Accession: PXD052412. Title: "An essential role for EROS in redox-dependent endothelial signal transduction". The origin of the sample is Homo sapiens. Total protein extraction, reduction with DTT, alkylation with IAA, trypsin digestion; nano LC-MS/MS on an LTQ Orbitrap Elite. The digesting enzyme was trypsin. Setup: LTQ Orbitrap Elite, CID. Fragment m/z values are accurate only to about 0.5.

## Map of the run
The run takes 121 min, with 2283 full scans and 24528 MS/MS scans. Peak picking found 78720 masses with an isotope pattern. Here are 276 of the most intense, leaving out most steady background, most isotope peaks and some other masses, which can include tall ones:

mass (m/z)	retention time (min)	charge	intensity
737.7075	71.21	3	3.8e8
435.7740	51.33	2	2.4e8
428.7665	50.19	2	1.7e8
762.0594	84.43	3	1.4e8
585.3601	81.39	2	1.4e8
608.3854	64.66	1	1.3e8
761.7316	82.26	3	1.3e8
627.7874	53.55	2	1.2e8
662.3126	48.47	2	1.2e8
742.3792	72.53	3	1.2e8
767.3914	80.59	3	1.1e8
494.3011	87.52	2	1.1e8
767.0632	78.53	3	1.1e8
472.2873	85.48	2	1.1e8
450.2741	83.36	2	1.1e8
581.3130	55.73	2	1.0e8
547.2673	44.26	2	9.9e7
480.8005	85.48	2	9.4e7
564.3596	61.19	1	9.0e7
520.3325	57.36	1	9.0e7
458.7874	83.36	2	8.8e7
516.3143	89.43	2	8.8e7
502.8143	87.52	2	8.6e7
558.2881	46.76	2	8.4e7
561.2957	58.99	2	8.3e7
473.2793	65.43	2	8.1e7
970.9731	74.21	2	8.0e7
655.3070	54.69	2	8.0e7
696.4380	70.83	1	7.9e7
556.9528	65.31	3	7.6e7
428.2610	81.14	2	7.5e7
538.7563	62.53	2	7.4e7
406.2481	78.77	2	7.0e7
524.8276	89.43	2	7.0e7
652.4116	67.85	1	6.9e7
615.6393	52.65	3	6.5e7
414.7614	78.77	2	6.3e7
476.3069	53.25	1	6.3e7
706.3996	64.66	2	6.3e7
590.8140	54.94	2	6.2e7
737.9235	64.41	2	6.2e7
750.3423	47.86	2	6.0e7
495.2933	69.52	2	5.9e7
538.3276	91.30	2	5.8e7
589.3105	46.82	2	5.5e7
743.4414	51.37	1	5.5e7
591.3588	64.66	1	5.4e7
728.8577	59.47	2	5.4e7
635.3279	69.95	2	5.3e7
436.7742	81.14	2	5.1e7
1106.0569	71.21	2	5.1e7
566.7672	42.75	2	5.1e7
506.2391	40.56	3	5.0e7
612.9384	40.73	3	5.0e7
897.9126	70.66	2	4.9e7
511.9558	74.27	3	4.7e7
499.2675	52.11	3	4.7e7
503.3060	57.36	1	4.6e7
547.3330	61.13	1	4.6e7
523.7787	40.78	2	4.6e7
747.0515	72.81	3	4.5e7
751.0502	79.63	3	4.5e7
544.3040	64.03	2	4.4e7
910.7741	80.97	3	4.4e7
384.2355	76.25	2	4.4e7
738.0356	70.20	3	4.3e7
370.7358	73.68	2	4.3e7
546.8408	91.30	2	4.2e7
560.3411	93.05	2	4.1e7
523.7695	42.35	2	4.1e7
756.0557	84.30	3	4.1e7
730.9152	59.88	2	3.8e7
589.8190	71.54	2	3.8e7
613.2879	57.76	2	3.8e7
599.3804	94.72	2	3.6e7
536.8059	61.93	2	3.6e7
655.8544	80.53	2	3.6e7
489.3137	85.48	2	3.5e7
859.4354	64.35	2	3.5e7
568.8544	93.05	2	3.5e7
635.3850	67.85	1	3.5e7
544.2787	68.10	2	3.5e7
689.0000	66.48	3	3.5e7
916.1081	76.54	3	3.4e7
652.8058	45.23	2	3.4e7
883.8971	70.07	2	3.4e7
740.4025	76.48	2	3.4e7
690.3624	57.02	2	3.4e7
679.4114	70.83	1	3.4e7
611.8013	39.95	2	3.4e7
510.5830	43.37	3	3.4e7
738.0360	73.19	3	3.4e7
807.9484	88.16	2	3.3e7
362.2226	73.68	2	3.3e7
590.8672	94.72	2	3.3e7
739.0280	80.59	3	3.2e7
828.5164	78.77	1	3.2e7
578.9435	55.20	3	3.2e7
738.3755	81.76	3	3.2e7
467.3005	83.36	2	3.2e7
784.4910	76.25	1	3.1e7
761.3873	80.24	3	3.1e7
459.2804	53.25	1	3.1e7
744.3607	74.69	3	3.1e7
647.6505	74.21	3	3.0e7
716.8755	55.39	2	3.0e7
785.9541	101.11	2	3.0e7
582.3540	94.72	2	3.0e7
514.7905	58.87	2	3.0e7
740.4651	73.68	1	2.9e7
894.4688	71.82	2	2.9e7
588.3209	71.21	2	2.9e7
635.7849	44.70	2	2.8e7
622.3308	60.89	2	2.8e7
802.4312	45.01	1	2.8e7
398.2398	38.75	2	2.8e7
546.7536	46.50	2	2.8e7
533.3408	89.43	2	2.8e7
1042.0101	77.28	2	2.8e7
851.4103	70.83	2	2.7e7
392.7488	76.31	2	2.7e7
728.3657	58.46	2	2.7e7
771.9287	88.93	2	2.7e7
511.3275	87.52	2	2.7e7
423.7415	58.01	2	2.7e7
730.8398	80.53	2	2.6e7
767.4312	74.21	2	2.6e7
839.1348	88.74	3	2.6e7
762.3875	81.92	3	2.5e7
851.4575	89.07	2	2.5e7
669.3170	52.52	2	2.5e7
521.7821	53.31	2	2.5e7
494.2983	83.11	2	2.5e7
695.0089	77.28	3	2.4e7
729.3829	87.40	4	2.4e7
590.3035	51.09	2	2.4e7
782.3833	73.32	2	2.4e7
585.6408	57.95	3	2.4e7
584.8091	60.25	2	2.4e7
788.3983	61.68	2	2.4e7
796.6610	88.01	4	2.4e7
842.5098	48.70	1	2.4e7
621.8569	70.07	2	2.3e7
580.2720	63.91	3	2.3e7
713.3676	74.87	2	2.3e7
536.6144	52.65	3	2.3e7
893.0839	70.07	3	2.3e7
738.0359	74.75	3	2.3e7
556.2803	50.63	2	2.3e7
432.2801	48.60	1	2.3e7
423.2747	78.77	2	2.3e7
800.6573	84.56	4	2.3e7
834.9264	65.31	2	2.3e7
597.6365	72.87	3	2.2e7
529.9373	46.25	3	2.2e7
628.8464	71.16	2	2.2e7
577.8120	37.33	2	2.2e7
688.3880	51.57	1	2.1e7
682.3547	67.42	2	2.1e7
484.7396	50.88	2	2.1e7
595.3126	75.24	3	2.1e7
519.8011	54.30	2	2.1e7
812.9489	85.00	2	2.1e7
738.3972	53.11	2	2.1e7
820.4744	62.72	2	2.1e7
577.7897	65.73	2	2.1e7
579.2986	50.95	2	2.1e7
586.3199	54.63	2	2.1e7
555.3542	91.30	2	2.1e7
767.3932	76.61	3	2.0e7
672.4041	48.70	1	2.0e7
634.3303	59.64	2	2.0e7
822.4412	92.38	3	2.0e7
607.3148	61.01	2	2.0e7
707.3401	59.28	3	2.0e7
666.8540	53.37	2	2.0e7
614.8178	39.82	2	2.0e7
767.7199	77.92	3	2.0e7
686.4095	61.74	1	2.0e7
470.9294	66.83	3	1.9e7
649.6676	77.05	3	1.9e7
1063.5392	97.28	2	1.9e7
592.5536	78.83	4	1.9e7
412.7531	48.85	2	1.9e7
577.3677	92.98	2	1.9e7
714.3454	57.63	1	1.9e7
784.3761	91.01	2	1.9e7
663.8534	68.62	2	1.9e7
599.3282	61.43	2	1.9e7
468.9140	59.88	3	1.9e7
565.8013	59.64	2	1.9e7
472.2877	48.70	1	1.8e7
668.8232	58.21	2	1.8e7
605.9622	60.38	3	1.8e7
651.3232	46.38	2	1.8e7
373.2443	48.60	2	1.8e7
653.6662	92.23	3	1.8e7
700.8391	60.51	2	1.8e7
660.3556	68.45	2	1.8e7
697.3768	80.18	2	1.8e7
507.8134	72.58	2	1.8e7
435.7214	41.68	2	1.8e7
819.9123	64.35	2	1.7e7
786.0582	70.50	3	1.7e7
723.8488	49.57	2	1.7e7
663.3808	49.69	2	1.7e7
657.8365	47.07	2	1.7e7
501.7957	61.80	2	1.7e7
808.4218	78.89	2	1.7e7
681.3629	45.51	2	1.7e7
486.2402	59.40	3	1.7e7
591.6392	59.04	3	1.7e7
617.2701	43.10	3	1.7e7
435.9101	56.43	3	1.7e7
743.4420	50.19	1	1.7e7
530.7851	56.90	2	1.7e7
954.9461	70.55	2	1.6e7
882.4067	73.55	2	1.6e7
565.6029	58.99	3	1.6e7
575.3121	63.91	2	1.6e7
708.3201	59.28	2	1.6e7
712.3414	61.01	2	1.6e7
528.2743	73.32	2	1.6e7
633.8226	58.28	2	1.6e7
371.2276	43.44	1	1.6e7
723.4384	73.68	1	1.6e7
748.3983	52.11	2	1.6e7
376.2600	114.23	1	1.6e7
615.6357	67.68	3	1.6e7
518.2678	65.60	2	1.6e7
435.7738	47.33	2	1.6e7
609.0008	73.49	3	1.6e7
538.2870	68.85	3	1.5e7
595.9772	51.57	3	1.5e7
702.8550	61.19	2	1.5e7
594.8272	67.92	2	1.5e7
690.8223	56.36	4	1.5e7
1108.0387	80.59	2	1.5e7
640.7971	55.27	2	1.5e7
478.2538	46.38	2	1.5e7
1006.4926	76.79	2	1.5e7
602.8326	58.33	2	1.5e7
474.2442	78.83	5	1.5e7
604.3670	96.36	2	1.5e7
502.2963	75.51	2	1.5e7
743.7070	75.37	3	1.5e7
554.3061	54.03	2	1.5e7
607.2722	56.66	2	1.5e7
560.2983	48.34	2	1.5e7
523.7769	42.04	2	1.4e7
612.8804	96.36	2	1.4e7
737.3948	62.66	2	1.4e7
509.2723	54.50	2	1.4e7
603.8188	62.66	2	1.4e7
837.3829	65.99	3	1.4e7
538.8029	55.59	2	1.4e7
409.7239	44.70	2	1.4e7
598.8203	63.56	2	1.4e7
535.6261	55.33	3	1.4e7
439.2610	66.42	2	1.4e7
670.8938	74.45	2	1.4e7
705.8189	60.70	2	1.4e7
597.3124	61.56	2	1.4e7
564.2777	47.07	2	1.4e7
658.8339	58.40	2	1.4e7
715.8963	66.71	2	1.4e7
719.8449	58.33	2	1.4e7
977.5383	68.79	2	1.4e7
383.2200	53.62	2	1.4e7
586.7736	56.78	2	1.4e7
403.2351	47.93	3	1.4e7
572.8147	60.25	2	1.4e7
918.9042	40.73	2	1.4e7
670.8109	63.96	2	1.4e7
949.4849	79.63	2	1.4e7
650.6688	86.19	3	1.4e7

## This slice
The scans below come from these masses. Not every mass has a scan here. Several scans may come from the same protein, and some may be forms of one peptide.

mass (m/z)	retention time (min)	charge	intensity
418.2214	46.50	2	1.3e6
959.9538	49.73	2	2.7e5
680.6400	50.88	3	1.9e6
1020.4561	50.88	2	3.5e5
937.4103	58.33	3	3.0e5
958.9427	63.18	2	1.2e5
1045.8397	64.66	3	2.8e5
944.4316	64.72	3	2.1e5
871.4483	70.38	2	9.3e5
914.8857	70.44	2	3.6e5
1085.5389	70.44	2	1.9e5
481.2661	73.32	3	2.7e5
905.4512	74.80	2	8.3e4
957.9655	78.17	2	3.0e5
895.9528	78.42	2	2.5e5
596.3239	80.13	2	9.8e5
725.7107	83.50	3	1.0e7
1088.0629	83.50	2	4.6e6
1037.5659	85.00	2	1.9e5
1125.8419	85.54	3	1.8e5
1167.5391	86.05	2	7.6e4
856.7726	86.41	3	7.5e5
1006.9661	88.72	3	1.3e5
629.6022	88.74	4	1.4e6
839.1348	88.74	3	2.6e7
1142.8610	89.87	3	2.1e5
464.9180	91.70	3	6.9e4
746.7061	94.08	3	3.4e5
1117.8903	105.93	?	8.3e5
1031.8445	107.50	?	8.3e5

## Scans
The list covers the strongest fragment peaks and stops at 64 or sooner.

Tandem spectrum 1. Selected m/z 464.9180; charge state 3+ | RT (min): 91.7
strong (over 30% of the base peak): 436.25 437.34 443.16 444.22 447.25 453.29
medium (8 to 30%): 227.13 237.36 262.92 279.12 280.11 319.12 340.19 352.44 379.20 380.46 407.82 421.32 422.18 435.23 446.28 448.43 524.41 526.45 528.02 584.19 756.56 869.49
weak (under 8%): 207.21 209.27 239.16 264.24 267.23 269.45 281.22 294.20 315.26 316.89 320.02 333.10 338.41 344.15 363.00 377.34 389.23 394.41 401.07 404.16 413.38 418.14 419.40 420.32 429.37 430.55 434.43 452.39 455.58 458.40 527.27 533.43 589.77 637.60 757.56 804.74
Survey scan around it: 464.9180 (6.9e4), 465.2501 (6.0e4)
Possible sequences:
* APDEETLIALLAH | favoured
Interpreted peaks:
ion	m/z
y2	227.13
y5^2	262.92
y6^2	319.12
y3	340.19
b8^2 or y4-18	435.23
y4	453.29
y5	524.41
b11^2	584.19
y6	637.60
b7	756.56
b7 M+1	757.56
b8	869.49

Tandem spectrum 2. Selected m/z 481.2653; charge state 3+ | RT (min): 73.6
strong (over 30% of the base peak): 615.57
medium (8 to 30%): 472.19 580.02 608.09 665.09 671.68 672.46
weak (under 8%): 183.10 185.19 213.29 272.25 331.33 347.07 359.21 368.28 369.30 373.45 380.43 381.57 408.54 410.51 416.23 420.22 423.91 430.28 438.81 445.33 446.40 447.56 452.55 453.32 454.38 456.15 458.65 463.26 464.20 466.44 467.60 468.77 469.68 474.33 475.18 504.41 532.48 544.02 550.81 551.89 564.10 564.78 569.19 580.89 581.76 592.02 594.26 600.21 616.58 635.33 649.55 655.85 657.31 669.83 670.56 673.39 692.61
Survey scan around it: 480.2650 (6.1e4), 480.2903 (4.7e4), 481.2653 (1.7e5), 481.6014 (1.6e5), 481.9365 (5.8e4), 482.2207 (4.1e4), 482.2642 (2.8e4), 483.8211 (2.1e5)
Possible sequences:
* VLAPWITETHFK | probable
Interpreted peaks:
ion	m/z
y9^2	580.02
y10^2	615.57
y11^2	671.68

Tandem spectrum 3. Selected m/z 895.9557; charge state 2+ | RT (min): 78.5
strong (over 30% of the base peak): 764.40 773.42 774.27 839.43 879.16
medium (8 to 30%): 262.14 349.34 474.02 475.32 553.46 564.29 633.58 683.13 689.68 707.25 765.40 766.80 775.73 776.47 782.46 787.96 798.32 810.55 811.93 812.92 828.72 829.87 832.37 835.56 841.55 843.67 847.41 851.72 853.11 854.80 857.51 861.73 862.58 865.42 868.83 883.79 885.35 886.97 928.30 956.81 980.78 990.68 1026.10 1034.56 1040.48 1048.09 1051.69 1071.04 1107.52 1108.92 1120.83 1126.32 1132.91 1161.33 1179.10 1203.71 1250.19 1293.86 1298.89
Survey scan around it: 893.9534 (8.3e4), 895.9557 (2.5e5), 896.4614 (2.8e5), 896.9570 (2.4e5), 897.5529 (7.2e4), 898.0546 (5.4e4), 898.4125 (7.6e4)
Possible sequences:
* NMPGLSAATLASLGGTSSR | probable
Interpreted peaks:
ion	m/z
y2	262.14
y3	349.34
y6	564.29
y8	764.40
y8 M+1	765.40
y17^2	773.42
y9	835.56
y18^2	839.43
b9	843.67
precursor-18^2	886.97
b10	956.81
y12	1120.83

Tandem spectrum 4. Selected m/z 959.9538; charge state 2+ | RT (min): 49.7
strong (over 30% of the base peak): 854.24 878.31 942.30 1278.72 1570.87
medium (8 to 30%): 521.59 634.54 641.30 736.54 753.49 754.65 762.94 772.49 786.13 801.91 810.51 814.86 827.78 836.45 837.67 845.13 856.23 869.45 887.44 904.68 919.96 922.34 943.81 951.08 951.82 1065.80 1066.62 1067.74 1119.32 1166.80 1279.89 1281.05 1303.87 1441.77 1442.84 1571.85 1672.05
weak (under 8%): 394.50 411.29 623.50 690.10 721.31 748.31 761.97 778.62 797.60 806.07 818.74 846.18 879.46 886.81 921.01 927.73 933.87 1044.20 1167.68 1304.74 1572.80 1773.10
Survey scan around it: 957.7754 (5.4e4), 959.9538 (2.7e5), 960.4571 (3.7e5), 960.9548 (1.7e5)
Possible sequences:
* LVSGMQHPGSAGGVYETTQ | secure
Interpreted peaks:
ion	m/z
y5-18	623.50
y5	641.30
b7-17	736.54
b7	753.49
b16^2	786.13
y7	797.60
y16^2	810.51
y8-18	836.45
y17-18^2	845.13
y17^2	854.24
precursor-18^2	951.08
y12	1166.80
y12 M+1	1167.68
b14	1278.72
b14 M+1	1279.89
y13	1303.87
y13 M+1	1304.74
b15	1441.77
b15 M+1	1442.84
b16	1570.87
b16 M+1	1571.85
b18	1773.10

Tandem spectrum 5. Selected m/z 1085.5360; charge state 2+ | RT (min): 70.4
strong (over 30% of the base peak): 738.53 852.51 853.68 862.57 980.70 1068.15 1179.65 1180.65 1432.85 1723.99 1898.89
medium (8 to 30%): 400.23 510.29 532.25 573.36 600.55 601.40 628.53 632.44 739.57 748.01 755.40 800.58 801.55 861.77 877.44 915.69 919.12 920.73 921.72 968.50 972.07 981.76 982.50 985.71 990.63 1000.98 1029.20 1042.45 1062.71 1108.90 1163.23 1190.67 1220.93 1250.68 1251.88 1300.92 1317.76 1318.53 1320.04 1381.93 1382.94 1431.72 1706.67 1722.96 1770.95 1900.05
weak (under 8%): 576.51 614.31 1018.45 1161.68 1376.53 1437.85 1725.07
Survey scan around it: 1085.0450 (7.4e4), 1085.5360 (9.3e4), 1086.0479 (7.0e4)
Possible sequences: no reliable match

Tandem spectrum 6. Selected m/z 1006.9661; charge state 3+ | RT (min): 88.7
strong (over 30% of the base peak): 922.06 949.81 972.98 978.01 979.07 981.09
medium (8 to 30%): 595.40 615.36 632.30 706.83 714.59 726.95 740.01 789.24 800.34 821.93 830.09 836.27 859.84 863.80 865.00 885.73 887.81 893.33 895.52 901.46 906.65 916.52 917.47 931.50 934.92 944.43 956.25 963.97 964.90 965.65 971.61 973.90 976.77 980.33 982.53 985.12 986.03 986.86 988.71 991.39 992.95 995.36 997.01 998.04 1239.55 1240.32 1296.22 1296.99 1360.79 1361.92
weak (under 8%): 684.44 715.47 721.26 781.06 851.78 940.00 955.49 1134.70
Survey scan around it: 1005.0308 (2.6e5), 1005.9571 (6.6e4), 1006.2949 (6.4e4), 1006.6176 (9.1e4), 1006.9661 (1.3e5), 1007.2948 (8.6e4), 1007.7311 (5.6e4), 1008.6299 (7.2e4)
Possible sequences: no peptide assigned

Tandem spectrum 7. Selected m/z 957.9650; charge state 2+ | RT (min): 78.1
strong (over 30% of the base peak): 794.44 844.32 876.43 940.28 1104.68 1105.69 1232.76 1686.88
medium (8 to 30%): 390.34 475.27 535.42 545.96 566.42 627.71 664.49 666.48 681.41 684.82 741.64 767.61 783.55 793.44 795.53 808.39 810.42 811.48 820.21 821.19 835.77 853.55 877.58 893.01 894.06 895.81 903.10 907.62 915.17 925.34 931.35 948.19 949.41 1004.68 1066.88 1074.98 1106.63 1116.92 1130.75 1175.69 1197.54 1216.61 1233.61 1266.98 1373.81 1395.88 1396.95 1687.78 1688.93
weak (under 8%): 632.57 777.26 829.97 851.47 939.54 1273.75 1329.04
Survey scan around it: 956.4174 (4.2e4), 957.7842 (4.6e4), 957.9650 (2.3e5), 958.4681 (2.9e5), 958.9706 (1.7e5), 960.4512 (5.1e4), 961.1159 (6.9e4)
Possible sequences:
* YLNEYGAPDAGGLEHVPL | secure
Interpreted peaks:
ion	m/z
b5-17	666.48
a7	783.55
b7-18	793.44
b7-17 or b15^2	794.44
b7	811.48
y16^2	820.21
b16^2	844.32
y17^2	876.43
y11	1104.68
y11 M+1	1105.69
y12	1175.69
y13	1232.76
y13 M+1	1233.61
y14	1395.88
y14 M+1	1396.95
b16	1686.88
b16 M+1	1687.78

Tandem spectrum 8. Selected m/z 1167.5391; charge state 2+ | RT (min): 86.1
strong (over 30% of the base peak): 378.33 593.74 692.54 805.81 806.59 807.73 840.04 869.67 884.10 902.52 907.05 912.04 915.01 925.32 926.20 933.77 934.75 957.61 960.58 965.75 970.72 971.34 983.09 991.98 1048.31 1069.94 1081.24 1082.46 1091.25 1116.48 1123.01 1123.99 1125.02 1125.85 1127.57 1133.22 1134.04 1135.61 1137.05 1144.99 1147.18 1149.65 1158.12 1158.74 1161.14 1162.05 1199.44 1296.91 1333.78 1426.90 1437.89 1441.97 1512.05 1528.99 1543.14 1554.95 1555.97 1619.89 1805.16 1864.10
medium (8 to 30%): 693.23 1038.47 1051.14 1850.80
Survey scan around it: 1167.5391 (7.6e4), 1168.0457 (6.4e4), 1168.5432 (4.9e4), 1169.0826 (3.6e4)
Possible sequences: no confident match

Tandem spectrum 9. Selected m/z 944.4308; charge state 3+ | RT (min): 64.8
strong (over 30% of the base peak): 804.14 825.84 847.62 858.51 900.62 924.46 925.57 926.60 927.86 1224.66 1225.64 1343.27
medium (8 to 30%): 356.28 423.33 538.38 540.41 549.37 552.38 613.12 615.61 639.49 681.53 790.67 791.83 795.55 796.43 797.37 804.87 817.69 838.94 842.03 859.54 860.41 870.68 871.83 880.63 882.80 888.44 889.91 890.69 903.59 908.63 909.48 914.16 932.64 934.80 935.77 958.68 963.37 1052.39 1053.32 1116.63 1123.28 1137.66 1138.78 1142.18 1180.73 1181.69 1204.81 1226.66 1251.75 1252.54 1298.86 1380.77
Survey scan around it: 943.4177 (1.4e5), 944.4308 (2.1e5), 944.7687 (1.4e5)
Possible sequences:
* SFGTRPLSSGFSPEEAQQQDEEFEK at M+1 | favoured
* SFGTRPLSSGFSPEEAQQ(deam)QDEEFEK | outside chance
* SFGTRPLSSGFSPEEAQQQ(deam)DEEFEK | outside chance
* SFGTRPLSSGFSPEEAQ(deam)QQDEEFEK | outside chance
Interpreted peaks for the leading candidate:
ion	m/z
y3	423.33
b5	549.37
y4	552.38
b12^2	613.12
b15^2	790.67
y13^2	804.14
b16^2	825.84
y14^2	847.62
b17^2	889.91
y7	924.46
y8	1052.39
b11	1137.66
b11 M+1	1138.78
y9	1180.73
y9 M+1	1181.69
b22^2	1204.81
b12	1224.66
b12 M+1	1225.64
y10	1251.75
y23^2	1298.86
y11	1380.77

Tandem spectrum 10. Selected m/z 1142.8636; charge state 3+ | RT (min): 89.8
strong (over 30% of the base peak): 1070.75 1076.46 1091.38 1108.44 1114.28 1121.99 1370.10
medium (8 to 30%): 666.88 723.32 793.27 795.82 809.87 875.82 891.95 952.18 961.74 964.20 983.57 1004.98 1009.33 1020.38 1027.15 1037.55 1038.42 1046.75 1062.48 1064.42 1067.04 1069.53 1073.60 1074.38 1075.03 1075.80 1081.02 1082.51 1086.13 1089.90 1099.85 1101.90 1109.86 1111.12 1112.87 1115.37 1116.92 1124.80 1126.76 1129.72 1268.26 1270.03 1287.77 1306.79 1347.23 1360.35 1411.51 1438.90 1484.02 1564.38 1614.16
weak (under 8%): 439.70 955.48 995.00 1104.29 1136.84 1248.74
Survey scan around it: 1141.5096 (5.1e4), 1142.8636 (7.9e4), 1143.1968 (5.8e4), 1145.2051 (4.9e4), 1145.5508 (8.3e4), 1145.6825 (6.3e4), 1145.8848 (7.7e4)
Possible sequences:
* ALDSNSLENDDLSAPGREPGHFNPESREDTR at M+1 | outside chance
* ALDSNSLENDDLSAPGREPGHFN(deam)PESREDTR | outside chance
Interpreted peaks for the leading candidate:
ion	m/z
b20^2	1020.38
y20^2	1126.76
precursor-18^3	1136.84

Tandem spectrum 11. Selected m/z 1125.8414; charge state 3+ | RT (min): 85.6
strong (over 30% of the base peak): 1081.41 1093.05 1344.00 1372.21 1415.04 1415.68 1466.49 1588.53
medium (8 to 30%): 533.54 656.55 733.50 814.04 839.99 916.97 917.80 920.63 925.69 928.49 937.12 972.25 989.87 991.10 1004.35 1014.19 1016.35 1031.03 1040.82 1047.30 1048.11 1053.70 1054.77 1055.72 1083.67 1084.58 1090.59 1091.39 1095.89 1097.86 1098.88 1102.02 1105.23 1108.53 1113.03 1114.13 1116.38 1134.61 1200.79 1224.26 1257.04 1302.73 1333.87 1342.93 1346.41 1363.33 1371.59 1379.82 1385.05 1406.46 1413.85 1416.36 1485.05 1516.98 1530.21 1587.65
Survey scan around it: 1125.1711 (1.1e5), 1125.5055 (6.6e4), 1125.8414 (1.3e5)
Possible sequences:
* VTDETSGCSLTCAQFHPDGLIFGTGTM[+15.9949]DSQIK | probable
Interpreted peaks:
ion	m/z
y17^2	916.97
y31^3	1093.05
y25^2	1344.00
y26^2	1372.21
y27^2	1415.68
y28^2	1466.49
y30^2	1588.53

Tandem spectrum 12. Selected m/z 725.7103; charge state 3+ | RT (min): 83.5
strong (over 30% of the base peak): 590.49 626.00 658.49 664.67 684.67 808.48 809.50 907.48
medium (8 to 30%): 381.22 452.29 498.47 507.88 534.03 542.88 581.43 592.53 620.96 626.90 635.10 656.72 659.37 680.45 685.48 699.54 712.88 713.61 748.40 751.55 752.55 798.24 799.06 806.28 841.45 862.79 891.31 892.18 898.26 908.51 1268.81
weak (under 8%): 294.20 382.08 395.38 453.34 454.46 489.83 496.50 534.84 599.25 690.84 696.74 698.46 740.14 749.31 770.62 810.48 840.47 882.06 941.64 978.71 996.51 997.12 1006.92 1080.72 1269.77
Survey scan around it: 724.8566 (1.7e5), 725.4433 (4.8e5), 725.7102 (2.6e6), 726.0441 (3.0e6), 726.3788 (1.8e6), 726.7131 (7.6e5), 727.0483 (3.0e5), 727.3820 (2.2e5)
Possible sequences:
* LAPITSDPTEATAVGAVEASFK | secure
Interpreted peaks:
ion	m/z
y2	294.20
y3	381.22
b4	395.38
y4	452.29
y4 M+1	453.34
y9^2	454.46
y10^2	489.83
b5	496.50
y5	581.43
b12-18^2	590.49
b13-18^2	626.00
b13^2	635.10
y6	680.45
b14^2	684.67
y14^2	690.84
b7	698.46
b15^2	712.88
b16^2	748.40
y7	751.55
y7 M+1	752.55
b17^2	798.24
y8	808.48
y8 M+1	809.50
y17^2	840.47
b18^2	862.79
y18-18^2	882.06
y18^2	891.31
b19^2	898.26
y9	907.48
y9 M+1	908.51
b20^2	941.64
y10	978.71
b13	1268.81
b13 M+1	1269.77

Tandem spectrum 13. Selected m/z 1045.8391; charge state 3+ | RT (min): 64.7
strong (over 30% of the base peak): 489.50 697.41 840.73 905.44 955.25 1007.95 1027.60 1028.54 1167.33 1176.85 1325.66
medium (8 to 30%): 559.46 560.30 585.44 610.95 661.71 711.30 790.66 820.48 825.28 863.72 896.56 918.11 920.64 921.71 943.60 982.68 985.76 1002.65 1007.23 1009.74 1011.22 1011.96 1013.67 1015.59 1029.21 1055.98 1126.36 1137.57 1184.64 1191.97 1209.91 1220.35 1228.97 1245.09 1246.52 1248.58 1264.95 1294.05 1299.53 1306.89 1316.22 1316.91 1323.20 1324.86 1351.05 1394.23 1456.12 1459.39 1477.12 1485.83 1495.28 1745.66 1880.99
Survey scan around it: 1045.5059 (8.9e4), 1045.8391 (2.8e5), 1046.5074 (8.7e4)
Possible sequences:
* TVASQPISTQTLVEGEN(deam)DEQSSTDQASAIK | uncertain
* TVASQPISTQTLVEGENDEQ(deam)SSTDQASAIK | outside chance
* TVASQPISTQTLVEGENDEQSSTDQASAIK at M+1 | outside chance
Interpreted peaks for the leading candidate:
ion	m/z
y5	489.50
b7	697.41
y16^2	840.73
y17-18^2	896.56
y17^2	905.44
y9	920.64
y9 M+1	921.71
y18^2	955.25
a10	985.76
y19-18^2	1002.65
y10	1007.95
b10	1013.67
y21^2	1126.36
y22^2	1176.85
b12-18	1209.91
y23^2	1220.35
y12	1264.95
b27-18^2	1394.23
y28-18^2	1459.39
b29^2	1495.28

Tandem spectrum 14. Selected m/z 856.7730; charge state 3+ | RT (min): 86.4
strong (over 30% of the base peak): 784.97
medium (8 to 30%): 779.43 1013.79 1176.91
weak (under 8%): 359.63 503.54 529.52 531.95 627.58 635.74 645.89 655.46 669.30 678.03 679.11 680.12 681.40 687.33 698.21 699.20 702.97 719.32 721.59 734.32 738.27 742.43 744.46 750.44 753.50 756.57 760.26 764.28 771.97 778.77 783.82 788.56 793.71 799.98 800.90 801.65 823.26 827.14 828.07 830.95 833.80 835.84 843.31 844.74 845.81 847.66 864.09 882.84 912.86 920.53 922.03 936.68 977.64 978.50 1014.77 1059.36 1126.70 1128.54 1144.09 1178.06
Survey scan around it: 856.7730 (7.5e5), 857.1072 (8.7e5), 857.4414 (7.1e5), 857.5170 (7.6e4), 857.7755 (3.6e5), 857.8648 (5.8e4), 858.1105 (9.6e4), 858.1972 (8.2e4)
Possible sequences:
* GGKRSLGEQGSLEAENGEVQGPGALK | probable
Interpreted peaks:
ion	m/z
b15^2	750.44
y16^2	799.98
b20^2	1013.79

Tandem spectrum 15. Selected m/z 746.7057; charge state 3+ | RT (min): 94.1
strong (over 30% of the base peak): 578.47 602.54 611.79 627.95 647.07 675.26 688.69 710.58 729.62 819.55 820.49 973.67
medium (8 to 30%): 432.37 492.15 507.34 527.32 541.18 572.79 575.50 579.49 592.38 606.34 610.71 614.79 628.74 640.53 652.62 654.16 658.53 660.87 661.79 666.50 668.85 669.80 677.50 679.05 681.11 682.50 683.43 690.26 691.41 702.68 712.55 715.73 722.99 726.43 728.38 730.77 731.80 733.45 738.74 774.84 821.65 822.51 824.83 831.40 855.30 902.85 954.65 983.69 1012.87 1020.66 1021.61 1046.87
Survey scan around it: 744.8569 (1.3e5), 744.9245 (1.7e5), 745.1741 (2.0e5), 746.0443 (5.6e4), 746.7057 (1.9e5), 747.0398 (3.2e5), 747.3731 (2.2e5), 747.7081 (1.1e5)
Possible sequences:
* VVPLNQSFQENYAGIFHFQ | favoured
Interpreted peaks:
ion	m/z
b9^2	507.34
y4	578.47
y4 M+1	579.49
y11^2	677.50
b12^2	710.58
y7	819.55
y7 M+1	820.49
y17^2	1020.66

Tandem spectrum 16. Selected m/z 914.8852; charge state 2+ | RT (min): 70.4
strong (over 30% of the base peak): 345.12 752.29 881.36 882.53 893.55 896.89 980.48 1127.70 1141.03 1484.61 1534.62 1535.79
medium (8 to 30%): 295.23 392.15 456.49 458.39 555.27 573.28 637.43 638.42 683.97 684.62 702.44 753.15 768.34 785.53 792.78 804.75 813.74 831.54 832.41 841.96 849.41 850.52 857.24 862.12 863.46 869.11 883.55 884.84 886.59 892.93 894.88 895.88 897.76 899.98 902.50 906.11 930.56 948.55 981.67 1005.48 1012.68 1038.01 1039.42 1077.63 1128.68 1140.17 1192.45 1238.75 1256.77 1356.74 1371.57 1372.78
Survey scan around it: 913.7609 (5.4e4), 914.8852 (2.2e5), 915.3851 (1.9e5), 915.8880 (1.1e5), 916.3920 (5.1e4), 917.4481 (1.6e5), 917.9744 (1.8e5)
Possible sequences:
* FM(ox)YDEFVEDYEPTK | secure
Interpreted peaks:
ion	m/z
b2	295.23
y3	345.12
b3	458.39
b4-18	555.27
b4	573.28
y5	637.43
b5	702.44
y6	752.29
y6 M+1	753.15
b6	849.41
y7-18	863.46
y7	881.36
y7 M+1	882.53
precursor-18^2	906.11
b7	948.55
y8	980.48
y8 M+1	981.67
b8	1077.63
y9	1127.70
y9 M+1	1128.68
b9	1192.45
y10	1256.77
y11	1371.57
b11	1484.61
y12	1534.62
y12 M+1	1535.79

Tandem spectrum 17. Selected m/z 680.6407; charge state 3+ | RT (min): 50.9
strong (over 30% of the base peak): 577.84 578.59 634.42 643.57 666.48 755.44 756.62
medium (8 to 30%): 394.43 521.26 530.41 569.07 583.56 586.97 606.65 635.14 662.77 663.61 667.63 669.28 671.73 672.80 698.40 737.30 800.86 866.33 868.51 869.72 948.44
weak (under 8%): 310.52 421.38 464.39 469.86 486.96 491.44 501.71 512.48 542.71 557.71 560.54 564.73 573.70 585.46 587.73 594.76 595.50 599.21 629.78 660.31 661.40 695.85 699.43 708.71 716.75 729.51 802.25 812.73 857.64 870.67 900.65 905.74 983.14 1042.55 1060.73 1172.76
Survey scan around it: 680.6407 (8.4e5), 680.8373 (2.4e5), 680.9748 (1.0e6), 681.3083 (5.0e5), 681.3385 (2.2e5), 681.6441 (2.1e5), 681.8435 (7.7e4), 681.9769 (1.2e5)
Possible sequences:
* THTDTESEASILGDSGEYK | secure
Interpreted peaks:
ion	m/z
y3-18	421.38
b9^2	486.96
y9^2	491.44
b10-18^2	521.26
b10^2	530.41
b11-18^2	577.84
y5	583.56
b11^2	586.97
y12^2	635.14
b12^2	643.57
b13^2	671.73
y6	698.40
y6 M+1	699.43
b14^2	729.51
y7-18	737.30
y7	755.44
y7 M+1	756.62
b17^2	866.33
y8	868.51
b11	1172.76

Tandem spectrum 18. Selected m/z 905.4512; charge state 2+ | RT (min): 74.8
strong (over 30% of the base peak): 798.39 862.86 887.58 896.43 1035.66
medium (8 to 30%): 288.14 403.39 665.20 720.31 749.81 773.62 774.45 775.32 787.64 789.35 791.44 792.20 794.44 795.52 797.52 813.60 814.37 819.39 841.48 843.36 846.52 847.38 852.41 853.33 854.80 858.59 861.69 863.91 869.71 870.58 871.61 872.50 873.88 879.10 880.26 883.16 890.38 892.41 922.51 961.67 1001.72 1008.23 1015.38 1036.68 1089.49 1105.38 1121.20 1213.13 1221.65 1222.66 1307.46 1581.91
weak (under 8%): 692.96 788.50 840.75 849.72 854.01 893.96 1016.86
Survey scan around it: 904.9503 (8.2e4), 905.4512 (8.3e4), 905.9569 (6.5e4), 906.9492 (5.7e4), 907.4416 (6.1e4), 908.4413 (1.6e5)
Possible sequences:
* VQSGSESVIQEYVDLR at M+1 | probable
Interpreted peaks:
ion	m/z
y2	288.14
y3	403.39
y5	665.20
y14^2	791.44
y6	794.44
y6 M+1	795.52
b9	887.58
precursor-18^2	896.43
y7	922.51
b10	1015.38
y8	1035.66
y8 M+1	1036.68
y10	1221.65
y10 M+1	1222.66
b12	1307.46
y14	1581.91

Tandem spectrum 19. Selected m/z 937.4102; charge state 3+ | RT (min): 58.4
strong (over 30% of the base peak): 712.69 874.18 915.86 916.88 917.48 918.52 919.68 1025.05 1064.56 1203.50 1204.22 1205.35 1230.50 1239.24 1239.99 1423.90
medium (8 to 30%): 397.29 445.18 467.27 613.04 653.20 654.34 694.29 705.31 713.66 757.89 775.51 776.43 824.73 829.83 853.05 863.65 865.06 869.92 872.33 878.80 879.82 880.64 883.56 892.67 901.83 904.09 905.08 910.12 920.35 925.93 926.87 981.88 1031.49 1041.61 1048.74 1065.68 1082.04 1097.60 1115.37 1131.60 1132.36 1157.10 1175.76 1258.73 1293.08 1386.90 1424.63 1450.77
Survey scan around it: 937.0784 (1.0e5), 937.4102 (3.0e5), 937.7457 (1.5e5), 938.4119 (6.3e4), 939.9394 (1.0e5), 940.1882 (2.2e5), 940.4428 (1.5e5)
Possible sequences:
* M(ox)GQAGSTISNSHAQPFDFPDDNQNSK at M+1 | favoured
* M(ox)GQAGSTISN(deam)SHAQPFDFPDDNQNSK | outside chance
* M(ox)GQAGSTISNSHAQ(deam)PFDFPDDNQNSK | outside chance
Interpreted peaks for the leading candidate:
ion	m/z
b14^2	694.29
y6	705.31
y12^2	712.69
y15^2	880.64
y8	917.48
y9	1064.56
y9 M+1	1065.68
y20^2	1131.60
y22^2	1203.50
y23^2	1239.24
b13	1258.73
y12	1423.90

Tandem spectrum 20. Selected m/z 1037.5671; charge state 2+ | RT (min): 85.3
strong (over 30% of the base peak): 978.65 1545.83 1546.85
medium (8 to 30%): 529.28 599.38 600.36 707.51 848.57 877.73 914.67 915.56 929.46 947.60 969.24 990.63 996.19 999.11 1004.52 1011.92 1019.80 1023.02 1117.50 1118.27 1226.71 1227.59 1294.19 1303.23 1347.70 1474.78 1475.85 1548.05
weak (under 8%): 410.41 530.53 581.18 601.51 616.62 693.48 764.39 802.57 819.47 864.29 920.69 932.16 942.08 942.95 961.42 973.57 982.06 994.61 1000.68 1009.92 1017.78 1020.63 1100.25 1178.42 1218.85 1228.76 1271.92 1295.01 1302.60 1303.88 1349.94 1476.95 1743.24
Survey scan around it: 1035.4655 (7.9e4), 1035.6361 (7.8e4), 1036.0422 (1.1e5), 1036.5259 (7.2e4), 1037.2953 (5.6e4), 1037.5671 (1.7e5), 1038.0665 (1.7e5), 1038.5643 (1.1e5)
Possible sequences:
* VETGVLKPGM(ox)VVTFAPVNVT | favoured
* VETGVLKP(ox)GMVVTFAPVNVT | outside chance
Interpreted peaks for the leading candidate:
ion	m/z
y5	529.28
b6	599.38
y6	600.36
y6 M+1	601.51
y8	848.57
y18-18^2	914.67
y9-18	929.46
y9	947.60
b12	1226.71
b12 M+1	1227.59
y13	1347.70
b14	1474.78
y14	1475.85
y14 M+1	1476.95
b15	1545.83

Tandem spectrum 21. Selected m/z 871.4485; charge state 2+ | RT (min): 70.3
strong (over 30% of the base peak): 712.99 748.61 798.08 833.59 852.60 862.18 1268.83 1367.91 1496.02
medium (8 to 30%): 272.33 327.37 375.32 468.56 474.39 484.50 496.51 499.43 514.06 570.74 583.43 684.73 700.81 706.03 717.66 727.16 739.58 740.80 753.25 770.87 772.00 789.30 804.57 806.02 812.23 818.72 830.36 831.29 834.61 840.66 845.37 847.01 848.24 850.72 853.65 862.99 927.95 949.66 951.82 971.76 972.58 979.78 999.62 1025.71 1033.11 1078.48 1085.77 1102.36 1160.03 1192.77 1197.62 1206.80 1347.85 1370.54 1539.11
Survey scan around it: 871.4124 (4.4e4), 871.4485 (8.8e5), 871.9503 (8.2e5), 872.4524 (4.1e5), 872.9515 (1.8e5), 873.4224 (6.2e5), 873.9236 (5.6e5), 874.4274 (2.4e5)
Compared with scan 12, this peptide measures about 433.23 Da lighter. Shared peaks include scan 12's b5 and b13. Shifted by that mass: that scan's y8 to 375.32 (y4 here), y9 to 474.39 (y5 here).
Possible sequences:
* LAPITSDPTEATAVGAVE | probable
Interpreted peaks:
ion	m/z
y4	375.32
a5	468.56
y5	474.39
b5	496.51
b6	583.43
y8	717.66
precursor-18^2	862.18
b10	1025.71
b13	1268.83
y14	1347.85
b14	1367.91
b16	1496.02

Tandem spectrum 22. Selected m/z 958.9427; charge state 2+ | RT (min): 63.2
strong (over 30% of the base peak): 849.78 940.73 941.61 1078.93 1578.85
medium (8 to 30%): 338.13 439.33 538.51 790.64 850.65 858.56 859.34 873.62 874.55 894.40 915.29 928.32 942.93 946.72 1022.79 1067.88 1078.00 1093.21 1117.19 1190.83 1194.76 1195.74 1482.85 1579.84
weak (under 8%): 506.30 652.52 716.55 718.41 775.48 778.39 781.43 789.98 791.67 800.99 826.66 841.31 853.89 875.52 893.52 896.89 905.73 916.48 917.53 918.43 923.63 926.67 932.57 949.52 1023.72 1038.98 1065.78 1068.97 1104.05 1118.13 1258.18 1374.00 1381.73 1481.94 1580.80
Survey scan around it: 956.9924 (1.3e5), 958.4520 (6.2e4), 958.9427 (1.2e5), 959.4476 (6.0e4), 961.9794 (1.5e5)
Possible sequences:
* AEHPTWGDEQLFQTTR at M+1 | outside chance
* AEHPTWGDEQLFQ(deam)TTR | outside chance
* AEHPTWGDEQ(deam)LFQTTR | outside chance
Interpreted peaks for the leading candidate:
ion	m/z
b3	338.13
y5	652.52
y13^2	789.98
y14-18^2	849.78
y14^2	858.56
y7	893.52
b8	894.40
precursor-18^2	949.52
y8	1022.79
y8 M+1	1023.72
y10	1194.76
y10 M+1	1195.74
y12	1481.94
y13	1578.85
y13 M+1	1579.84

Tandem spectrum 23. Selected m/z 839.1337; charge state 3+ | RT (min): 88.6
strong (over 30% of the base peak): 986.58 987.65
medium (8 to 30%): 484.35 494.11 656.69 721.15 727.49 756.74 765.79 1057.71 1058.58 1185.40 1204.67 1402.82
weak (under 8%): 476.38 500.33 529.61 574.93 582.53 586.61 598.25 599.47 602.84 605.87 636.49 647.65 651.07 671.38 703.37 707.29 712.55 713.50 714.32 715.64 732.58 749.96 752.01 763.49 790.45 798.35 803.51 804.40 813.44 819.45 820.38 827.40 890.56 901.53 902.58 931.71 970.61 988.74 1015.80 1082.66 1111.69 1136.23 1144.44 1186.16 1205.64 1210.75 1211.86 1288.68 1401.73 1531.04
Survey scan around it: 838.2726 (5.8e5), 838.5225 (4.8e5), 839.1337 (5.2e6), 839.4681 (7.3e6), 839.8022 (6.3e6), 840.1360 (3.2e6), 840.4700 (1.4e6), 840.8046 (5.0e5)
Possible sequences:
* VETGVLKPGMVVTFAPVNVTTEVK | secure
Interpreted peaks:
ion	m/z
y4	476.38
y9^2	494.11
b6	599.47
y11^2	602.84
b12^2	605.87
b13^2	656.69
b14-18^2	721.15
b7	727.49
b15-18^2	756.74
b15^2	765.79
y7	790.45
y9	986.58
y9 M+1	987.65
y19^2	1015.80
y10	1057.71
y10 M+1	1058.58
b11	1111.69
y22^2	1144.44
b23^2	1185.40
y11	1204.67
y11 M+1	1205.64
b12	1210.75

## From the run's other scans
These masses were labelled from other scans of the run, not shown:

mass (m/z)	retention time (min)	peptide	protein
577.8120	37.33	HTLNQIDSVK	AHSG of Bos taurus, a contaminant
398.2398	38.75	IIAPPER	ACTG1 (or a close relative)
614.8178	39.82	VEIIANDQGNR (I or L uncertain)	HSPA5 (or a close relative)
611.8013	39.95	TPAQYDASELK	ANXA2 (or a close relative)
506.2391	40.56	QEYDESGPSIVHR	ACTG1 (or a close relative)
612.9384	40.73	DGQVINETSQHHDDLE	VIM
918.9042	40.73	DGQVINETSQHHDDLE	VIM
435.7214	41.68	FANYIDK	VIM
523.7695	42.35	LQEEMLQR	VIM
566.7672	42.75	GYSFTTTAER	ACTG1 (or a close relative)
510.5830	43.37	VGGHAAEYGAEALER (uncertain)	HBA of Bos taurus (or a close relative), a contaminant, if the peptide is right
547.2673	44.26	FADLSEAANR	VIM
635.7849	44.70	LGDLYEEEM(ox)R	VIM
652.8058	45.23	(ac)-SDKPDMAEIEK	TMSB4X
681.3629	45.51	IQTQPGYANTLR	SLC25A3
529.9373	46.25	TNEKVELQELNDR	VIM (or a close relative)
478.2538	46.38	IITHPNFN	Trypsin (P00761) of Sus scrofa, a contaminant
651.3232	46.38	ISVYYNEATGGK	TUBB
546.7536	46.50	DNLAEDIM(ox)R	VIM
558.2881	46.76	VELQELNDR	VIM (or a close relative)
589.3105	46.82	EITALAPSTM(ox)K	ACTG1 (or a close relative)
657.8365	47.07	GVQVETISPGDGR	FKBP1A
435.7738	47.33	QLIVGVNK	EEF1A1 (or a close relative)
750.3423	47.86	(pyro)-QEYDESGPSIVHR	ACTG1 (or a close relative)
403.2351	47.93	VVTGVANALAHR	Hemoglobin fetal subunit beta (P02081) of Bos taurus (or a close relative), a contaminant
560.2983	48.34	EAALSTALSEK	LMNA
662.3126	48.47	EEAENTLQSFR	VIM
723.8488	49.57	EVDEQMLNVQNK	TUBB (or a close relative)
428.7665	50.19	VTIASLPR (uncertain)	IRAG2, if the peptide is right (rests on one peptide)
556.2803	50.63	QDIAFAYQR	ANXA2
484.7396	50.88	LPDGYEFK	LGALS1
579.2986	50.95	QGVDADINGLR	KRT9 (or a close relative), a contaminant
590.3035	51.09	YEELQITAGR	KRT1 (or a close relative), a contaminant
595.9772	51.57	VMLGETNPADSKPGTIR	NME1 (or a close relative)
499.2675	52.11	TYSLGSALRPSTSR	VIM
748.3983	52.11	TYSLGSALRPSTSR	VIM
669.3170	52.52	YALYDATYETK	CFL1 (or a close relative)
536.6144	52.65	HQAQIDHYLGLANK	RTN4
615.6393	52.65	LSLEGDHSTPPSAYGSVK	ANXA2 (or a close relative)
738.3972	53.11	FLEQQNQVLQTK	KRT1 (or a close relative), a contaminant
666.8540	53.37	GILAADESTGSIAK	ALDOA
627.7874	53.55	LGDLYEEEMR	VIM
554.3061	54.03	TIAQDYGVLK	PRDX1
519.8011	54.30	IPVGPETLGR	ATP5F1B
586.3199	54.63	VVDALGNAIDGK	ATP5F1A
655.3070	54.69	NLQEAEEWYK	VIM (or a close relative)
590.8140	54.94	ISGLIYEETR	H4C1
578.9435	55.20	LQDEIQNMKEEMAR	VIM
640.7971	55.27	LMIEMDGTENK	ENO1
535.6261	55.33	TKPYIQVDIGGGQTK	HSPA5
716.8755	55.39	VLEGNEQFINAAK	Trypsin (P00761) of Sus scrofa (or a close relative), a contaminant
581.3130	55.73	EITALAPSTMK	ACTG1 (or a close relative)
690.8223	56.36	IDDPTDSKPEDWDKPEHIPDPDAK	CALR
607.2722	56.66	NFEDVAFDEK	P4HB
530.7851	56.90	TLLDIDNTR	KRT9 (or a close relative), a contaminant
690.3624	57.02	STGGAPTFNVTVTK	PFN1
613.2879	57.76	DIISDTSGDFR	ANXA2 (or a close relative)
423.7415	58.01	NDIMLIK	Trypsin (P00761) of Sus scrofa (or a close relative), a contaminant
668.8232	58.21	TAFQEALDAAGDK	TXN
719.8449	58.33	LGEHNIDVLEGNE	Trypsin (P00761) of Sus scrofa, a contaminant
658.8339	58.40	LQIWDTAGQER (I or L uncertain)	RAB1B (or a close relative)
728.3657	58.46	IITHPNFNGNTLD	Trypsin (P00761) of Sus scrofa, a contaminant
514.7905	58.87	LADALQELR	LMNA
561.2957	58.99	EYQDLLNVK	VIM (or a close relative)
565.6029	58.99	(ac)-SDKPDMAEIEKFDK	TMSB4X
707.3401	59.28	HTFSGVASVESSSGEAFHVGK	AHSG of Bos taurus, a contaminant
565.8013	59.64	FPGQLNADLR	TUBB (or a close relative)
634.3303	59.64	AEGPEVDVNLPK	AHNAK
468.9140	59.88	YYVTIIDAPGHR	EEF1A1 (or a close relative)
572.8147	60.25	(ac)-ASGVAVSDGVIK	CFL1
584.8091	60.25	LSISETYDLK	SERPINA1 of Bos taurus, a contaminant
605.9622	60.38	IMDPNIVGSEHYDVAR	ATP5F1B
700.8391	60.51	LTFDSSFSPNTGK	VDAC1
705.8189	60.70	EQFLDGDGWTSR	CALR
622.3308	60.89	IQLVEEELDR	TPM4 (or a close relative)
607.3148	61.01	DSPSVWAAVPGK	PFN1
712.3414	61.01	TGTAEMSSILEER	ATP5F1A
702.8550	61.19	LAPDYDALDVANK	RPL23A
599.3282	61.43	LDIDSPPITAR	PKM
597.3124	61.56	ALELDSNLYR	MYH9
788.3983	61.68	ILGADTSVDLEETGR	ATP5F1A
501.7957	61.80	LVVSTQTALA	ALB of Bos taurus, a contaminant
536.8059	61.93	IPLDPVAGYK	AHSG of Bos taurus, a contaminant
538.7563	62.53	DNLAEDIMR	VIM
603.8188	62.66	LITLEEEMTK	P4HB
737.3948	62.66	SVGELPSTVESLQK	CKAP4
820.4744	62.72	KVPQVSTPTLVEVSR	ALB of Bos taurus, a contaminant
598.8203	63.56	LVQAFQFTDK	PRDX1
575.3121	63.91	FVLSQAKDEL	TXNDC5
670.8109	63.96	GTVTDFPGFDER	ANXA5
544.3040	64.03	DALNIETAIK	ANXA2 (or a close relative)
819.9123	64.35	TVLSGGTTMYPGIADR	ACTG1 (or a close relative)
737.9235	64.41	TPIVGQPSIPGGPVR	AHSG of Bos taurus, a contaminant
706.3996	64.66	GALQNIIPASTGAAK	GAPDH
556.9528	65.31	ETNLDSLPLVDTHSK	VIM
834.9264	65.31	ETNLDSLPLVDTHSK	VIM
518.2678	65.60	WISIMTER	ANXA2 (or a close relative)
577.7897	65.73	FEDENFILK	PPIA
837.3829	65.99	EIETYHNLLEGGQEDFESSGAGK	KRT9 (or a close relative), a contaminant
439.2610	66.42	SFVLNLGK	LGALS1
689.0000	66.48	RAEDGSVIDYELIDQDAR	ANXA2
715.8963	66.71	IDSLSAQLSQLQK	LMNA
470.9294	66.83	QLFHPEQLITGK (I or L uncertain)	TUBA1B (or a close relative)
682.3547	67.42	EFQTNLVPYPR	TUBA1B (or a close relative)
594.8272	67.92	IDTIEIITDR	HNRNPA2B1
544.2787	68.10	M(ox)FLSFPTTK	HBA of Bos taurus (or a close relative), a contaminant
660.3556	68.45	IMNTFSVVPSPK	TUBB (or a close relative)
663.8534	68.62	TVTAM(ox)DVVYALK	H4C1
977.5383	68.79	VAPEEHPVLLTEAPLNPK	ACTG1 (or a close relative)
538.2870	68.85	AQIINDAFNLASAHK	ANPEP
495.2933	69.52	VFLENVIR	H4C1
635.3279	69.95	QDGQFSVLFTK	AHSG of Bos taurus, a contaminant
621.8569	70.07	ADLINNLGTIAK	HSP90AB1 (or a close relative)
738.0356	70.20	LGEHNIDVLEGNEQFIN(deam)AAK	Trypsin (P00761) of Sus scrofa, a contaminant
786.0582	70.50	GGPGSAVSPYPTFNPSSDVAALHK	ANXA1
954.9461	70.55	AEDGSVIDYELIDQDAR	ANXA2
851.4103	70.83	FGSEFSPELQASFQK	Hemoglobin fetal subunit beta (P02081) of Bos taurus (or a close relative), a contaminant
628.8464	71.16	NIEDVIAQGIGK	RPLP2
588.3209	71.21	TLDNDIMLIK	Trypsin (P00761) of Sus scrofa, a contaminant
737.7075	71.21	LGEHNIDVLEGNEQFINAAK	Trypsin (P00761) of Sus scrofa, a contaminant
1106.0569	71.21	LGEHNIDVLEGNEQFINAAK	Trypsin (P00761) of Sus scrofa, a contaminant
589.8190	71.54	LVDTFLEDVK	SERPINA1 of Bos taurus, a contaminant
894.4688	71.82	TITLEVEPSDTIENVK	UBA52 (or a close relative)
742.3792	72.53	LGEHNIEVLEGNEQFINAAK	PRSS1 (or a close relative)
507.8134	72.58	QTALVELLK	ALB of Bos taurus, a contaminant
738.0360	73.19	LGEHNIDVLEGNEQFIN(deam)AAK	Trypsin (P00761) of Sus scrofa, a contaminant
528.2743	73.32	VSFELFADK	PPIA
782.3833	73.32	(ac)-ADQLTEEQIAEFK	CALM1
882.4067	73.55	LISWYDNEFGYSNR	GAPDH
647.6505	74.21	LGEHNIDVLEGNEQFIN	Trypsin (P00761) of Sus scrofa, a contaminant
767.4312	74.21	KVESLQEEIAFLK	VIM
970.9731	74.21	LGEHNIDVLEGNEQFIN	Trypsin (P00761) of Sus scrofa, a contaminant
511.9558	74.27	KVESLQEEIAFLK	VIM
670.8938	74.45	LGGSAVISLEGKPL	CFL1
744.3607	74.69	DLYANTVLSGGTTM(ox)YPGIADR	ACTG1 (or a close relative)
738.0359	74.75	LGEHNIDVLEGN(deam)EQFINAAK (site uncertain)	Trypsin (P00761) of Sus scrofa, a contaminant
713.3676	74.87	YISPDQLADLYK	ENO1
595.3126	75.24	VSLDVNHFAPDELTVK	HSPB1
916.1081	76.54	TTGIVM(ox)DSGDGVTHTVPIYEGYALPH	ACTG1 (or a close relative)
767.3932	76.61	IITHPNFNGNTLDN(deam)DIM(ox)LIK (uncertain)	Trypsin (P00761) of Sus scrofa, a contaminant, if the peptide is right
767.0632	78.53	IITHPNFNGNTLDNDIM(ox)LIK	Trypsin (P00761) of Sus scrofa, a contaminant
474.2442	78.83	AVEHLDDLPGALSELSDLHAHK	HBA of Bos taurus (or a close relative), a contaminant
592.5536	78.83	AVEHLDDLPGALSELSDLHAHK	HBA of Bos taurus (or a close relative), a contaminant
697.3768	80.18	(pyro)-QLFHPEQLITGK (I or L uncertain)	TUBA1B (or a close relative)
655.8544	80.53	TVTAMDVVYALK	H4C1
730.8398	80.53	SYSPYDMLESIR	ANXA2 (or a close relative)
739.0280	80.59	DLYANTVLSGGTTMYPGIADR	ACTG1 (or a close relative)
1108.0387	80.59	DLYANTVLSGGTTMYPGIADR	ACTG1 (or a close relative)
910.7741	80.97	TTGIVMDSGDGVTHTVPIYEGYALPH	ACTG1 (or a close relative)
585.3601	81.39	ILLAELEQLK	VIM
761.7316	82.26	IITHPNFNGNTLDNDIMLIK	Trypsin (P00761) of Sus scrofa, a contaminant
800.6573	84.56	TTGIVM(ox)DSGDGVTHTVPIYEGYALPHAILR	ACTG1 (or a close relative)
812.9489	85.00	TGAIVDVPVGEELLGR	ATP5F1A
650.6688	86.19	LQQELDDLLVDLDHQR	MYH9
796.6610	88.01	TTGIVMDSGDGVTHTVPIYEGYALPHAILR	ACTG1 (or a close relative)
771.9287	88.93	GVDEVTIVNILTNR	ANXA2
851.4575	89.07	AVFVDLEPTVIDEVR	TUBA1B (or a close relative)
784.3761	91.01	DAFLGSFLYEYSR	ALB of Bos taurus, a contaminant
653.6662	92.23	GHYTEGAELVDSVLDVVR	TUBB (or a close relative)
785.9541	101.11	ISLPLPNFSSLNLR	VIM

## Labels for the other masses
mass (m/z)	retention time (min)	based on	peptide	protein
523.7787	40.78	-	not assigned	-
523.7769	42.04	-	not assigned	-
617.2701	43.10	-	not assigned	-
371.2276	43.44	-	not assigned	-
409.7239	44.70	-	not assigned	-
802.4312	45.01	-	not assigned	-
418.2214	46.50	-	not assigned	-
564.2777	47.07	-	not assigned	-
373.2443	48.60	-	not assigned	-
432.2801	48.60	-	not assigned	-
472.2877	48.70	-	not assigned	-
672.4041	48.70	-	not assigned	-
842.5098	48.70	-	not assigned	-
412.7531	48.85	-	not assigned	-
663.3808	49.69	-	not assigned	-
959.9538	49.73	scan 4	LVSGMQHPGSAGGVYETTQ	LMAN1
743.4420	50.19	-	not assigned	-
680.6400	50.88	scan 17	THTDTESEASILGDSGEYK	PTRH2
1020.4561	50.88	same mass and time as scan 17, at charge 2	THTDTESEASILGDSGEYK	PTRH2
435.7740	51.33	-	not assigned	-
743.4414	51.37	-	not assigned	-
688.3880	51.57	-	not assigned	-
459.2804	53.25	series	likely a PEG-type polymer or detergent, one of a series with steps of C2H4O	-
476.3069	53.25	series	likely a PEG-type polymer or detergent, one of a series with steps of C2H4O	-
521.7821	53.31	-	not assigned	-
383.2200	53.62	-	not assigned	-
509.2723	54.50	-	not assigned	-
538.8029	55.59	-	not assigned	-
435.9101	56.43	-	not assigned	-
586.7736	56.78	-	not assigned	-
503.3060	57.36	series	likely a PEG-type polymer or detergent, one of a series with steps of C2H4O	-
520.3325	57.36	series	likely a PEG-type polymer or detergent, one of a series with steps of C2H4O	-
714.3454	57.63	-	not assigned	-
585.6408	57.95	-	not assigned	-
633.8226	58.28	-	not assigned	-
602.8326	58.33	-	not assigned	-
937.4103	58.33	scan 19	M(ox)GQAGSTISNSHAQPFDFPDDNQNSK at M+1 (uncertain)	GJA1, if the peptide is right
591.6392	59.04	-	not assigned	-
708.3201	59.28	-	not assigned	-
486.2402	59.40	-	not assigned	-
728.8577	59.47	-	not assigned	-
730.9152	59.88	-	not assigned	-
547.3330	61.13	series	likely a PEG-type polymer or detergent, one of a series with steps of C2H4O	-
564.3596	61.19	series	likely a PEG-type polymer or detergent, one of a series with steps of C2H4O	-
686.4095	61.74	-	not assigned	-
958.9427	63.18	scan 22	AEHPTWGDEQLFQTTR at M+1 (only a guess)	PTGS1, if the peptide is right
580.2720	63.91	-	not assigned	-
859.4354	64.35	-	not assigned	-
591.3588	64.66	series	likely a PEG-type polymer or detergent, one of a series with steps of C2H4O	-
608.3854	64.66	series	likely a PEG-type polymer or detergent, one of a series with steps of C2H4O	-
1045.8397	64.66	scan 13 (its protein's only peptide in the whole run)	TVASQPISTQTLVEGEN(deam)DEQSSTDQASAIK (only a guess)	UBR4, if the peptide is right (rests on one peptide)
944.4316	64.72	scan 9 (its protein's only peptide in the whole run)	SFGTRPLSSGFSPEEAQQQDEEFEK at M+1 (modification uncertain)	TNKS1BP1 (rests on one peptide)
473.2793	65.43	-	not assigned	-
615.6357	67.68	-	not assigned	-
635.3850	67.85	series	likely a PEG-type polymer or detergent, one of a series with steps of C2H4O	-
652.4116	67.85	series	likely a PEG-type polymer or detergent, one of a series with steps of C2H4O	-
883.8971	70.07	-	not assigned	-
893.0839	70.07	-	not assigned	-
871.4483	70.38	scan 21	LAPITSDPTEATAVGAVE	PKM
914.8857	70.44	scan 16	FM(ox)YDEFVEDYEPTK	RALA (or a close relative)
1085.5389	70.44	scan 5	not assigned	-
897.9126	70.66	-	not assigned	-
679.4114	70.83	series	likely a PEG-type polymer or detergent, one of a series with steps of C2H4O	-
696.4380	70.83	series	likely a PEG-type polymer or detergent, one of a series with steps of C2H4O	-
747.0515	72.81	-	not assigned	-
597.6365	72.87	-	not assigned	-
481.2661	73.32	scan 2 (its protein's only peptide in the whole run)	VLAPWITETHFK	PTPRB (rests on one peptide)
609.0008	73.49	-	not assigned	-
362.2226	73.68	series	likely a PEG-type polymer or detergent, one of a series with steps of C2H4O	-
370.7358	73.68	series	likely a PEG-type polymer or detergent, one of a series with steps of C2H4O	-
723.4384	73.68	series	likely a PEG-type polymer or detergent, one of a series with steps of C2H4O	-
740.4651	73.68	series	likely a PEG-type polymer or detergent, one of a series with steps of C2H4O	-
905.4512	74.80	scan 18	VQSGSESVIQEYVDLR at M+1	PLEC
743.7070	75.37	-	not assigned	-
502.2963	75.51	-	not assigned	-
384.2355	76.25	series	likely a PEG-type polymer or detergent, one of a series with steps of C2H4O	-
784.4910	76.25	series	likely a PEG-type polymer or detergent, one of a series with steps of C2H4O	-
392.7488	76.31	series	likely a PEG-type polymer or detergent, one of a series with steps of C2H4O	-
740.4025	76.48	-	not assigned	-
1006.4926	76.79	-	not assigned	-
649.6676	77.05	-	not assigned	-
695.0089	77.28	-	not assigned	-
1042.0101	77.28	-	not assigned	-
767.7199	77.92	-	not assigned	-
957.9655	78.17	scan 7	YLNEYGAPDAGGLEHVPL	GNS
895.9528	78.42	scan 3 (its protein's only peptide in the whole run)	NMPGLSAATLASLGGTSSR	LRRFIP1 (rests on one peptide)
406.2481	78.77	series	likely a PEG-type polymer or detergent, one of a series with steps of C2H4O	-
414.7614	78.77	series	likely a PEG-type polymer or detergent, one of a series with steps of C2H4O	-
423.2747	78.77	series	likely a PEG-type polymer or detergent, one of a series with steps of C2H4O	-
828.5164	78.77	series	likely a PEG-type polymer or detergent, one of a series with steps of C2H4O	-
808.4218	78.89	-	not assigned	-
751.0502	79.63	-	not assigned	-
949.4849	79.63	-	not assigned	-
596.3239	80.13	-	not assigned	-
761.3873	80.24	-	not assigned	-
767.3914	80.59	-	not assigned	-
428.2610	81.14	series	likely a PEG-type polymer or detergent, one of a series with steps of C2H4O	-
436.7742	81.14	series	likely a PEG-type polymer or detergent, one of a series with steps of C2H4O	-
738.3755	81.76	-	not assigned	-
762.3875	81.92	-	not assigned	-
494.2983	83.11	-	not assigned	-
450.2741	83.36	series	likely a PEG-type polymer or detergent, one of a series with steps of C2H4O	-
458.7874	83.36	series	likely a PEG-type polymer or detergent, one of a series with steps of C2H4O	-
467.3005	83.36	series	likely a PEG-type polymer or detergent, one of a series with steps of C2H4O	-
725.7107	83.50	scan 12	LAPITSDPTEATAVGAVEASFK	PKM
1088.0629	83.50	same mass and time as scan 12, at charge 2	LAPITSDPTEATAVGAVEASFK	PKM
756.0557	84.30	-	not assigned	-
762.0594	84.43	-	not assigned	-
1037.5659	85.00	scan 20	VETGVLKPGM(ox)VVTFAPVNVT (site uncertain)	EEF1A1 (or a close relative)
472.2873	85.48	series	likely a PEG-type polymer or detergent, one of a series with steps of C2H4O	-
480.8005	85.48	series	likely a PEG-type polymer or detergent, one of a series with steps of C2H4O	-
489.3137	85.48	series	likely a PEG-type polymer or detergent, one of a series with steps of C2H4O	-
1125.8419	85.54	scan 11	VTDETSGCSLTCAQFHPDGLIFGTGTM[+15.9949]DSQIK	PRPF19
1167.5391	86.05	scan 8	not assigned	-
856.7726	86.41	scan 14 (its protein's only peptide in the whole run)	GGKRSLGEQGSLEAENGEVQGPGALK	IGFN1 (rests on one peptide)
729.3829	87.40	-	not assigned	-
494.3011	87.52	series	likely a PEG-type polymer or detergent, one of a series with steps of C2H4O	-
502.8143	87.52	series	likely a PEG-type polymer or detergent, one of a series with steps of C2H4O	-
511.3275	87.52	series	likely a PEG-type polymer or detergent, one of a series with steps of C2H4O	-
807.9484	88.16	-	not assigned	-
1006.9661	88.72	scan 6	not assigned	-
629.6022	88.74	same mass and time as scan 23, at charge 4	VETGVLKPGMVVTFAPVNVTTEVK	EEF1A1 (or a close relative)
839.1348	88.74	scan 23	VETGVLKPGMVVTFAPVNVTTEVK	EEF1A1 (or a close relative)
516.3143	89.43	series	likely a PEG-type polymer or detergent, one of a series with steps of C2H4O	-
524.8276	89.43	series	likely a PEG-type polymer or detergent, one of a series with steps of C2H4O	-
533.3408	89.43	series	likely a PEG-type polymer or detergent, one of a series with steps of C2H4O	-
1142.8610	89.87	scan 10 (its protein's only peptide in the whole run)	ALDSNSLENDDLSAPGREPGHFNPESREDTR at M+1 (only a guess)	LRRFIP1, if the peptide is right (rests on one peptide)
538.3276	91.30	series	likely a PEG-type polymer or detergent, one of a series with steps of C2H4O	-
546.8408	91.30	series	likely a PEG-type polymer or detergent, one of a series with steps of C2H4O	-
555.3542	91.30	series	likely a PEG-type polymer or detergent, one of a series with steps of C2H4O	-
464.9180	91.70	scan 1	APDEETLIALLAH (uncertain)	PTRH2, if the peptide is right
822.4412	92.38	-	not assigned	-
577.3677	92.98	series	likely a PEG-type polymer or detergent, one of a series with steps of C2H4O	-
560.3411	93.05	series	likely a PEG-type polymer or detergent, one of a series with steps of C2H4O	-
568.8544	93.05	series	likely a PEG-type polymer or detergent, one of a series with steps of C2H4O	-
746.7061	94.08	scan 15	VVPLNQSFQENYAGIFHFQ (uncertain)	CAPN2, if the peptide is right
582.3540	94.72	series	likely a PEG-type polymer or detergent, one of a series with steps of C2H4O	-
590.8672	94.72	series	likely a PEG-type polymer or detergent, one of a series with steps of C2H4O	-
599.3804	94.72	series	likely a PEG-type polymer or detergent, one of a series with steps of C2H4O	-
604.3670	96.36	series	likely a PEG-type polymer or detergent, one of a series with steps of C2H4O	-
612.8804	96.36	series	likely a PEG-type polymer or detergent, one of a series with steps of C2H4O	-
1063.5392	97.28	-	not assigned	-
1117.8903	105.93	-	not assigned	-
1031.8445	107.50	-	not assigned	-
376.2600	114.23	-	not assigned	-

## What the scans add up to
- Scans 12 and 21: 2 peptides of Pyruvate kinase PKM (PKM, P14618). These scans cover residues 401-422 of its 531 residues.
- Scans 20 and 23: 2 peptides of Elongation factor 1-alpha 1 (EEF1A1, P68104). These scans cover residues 267-290 of its 462 residues. Each could also come from a close relative.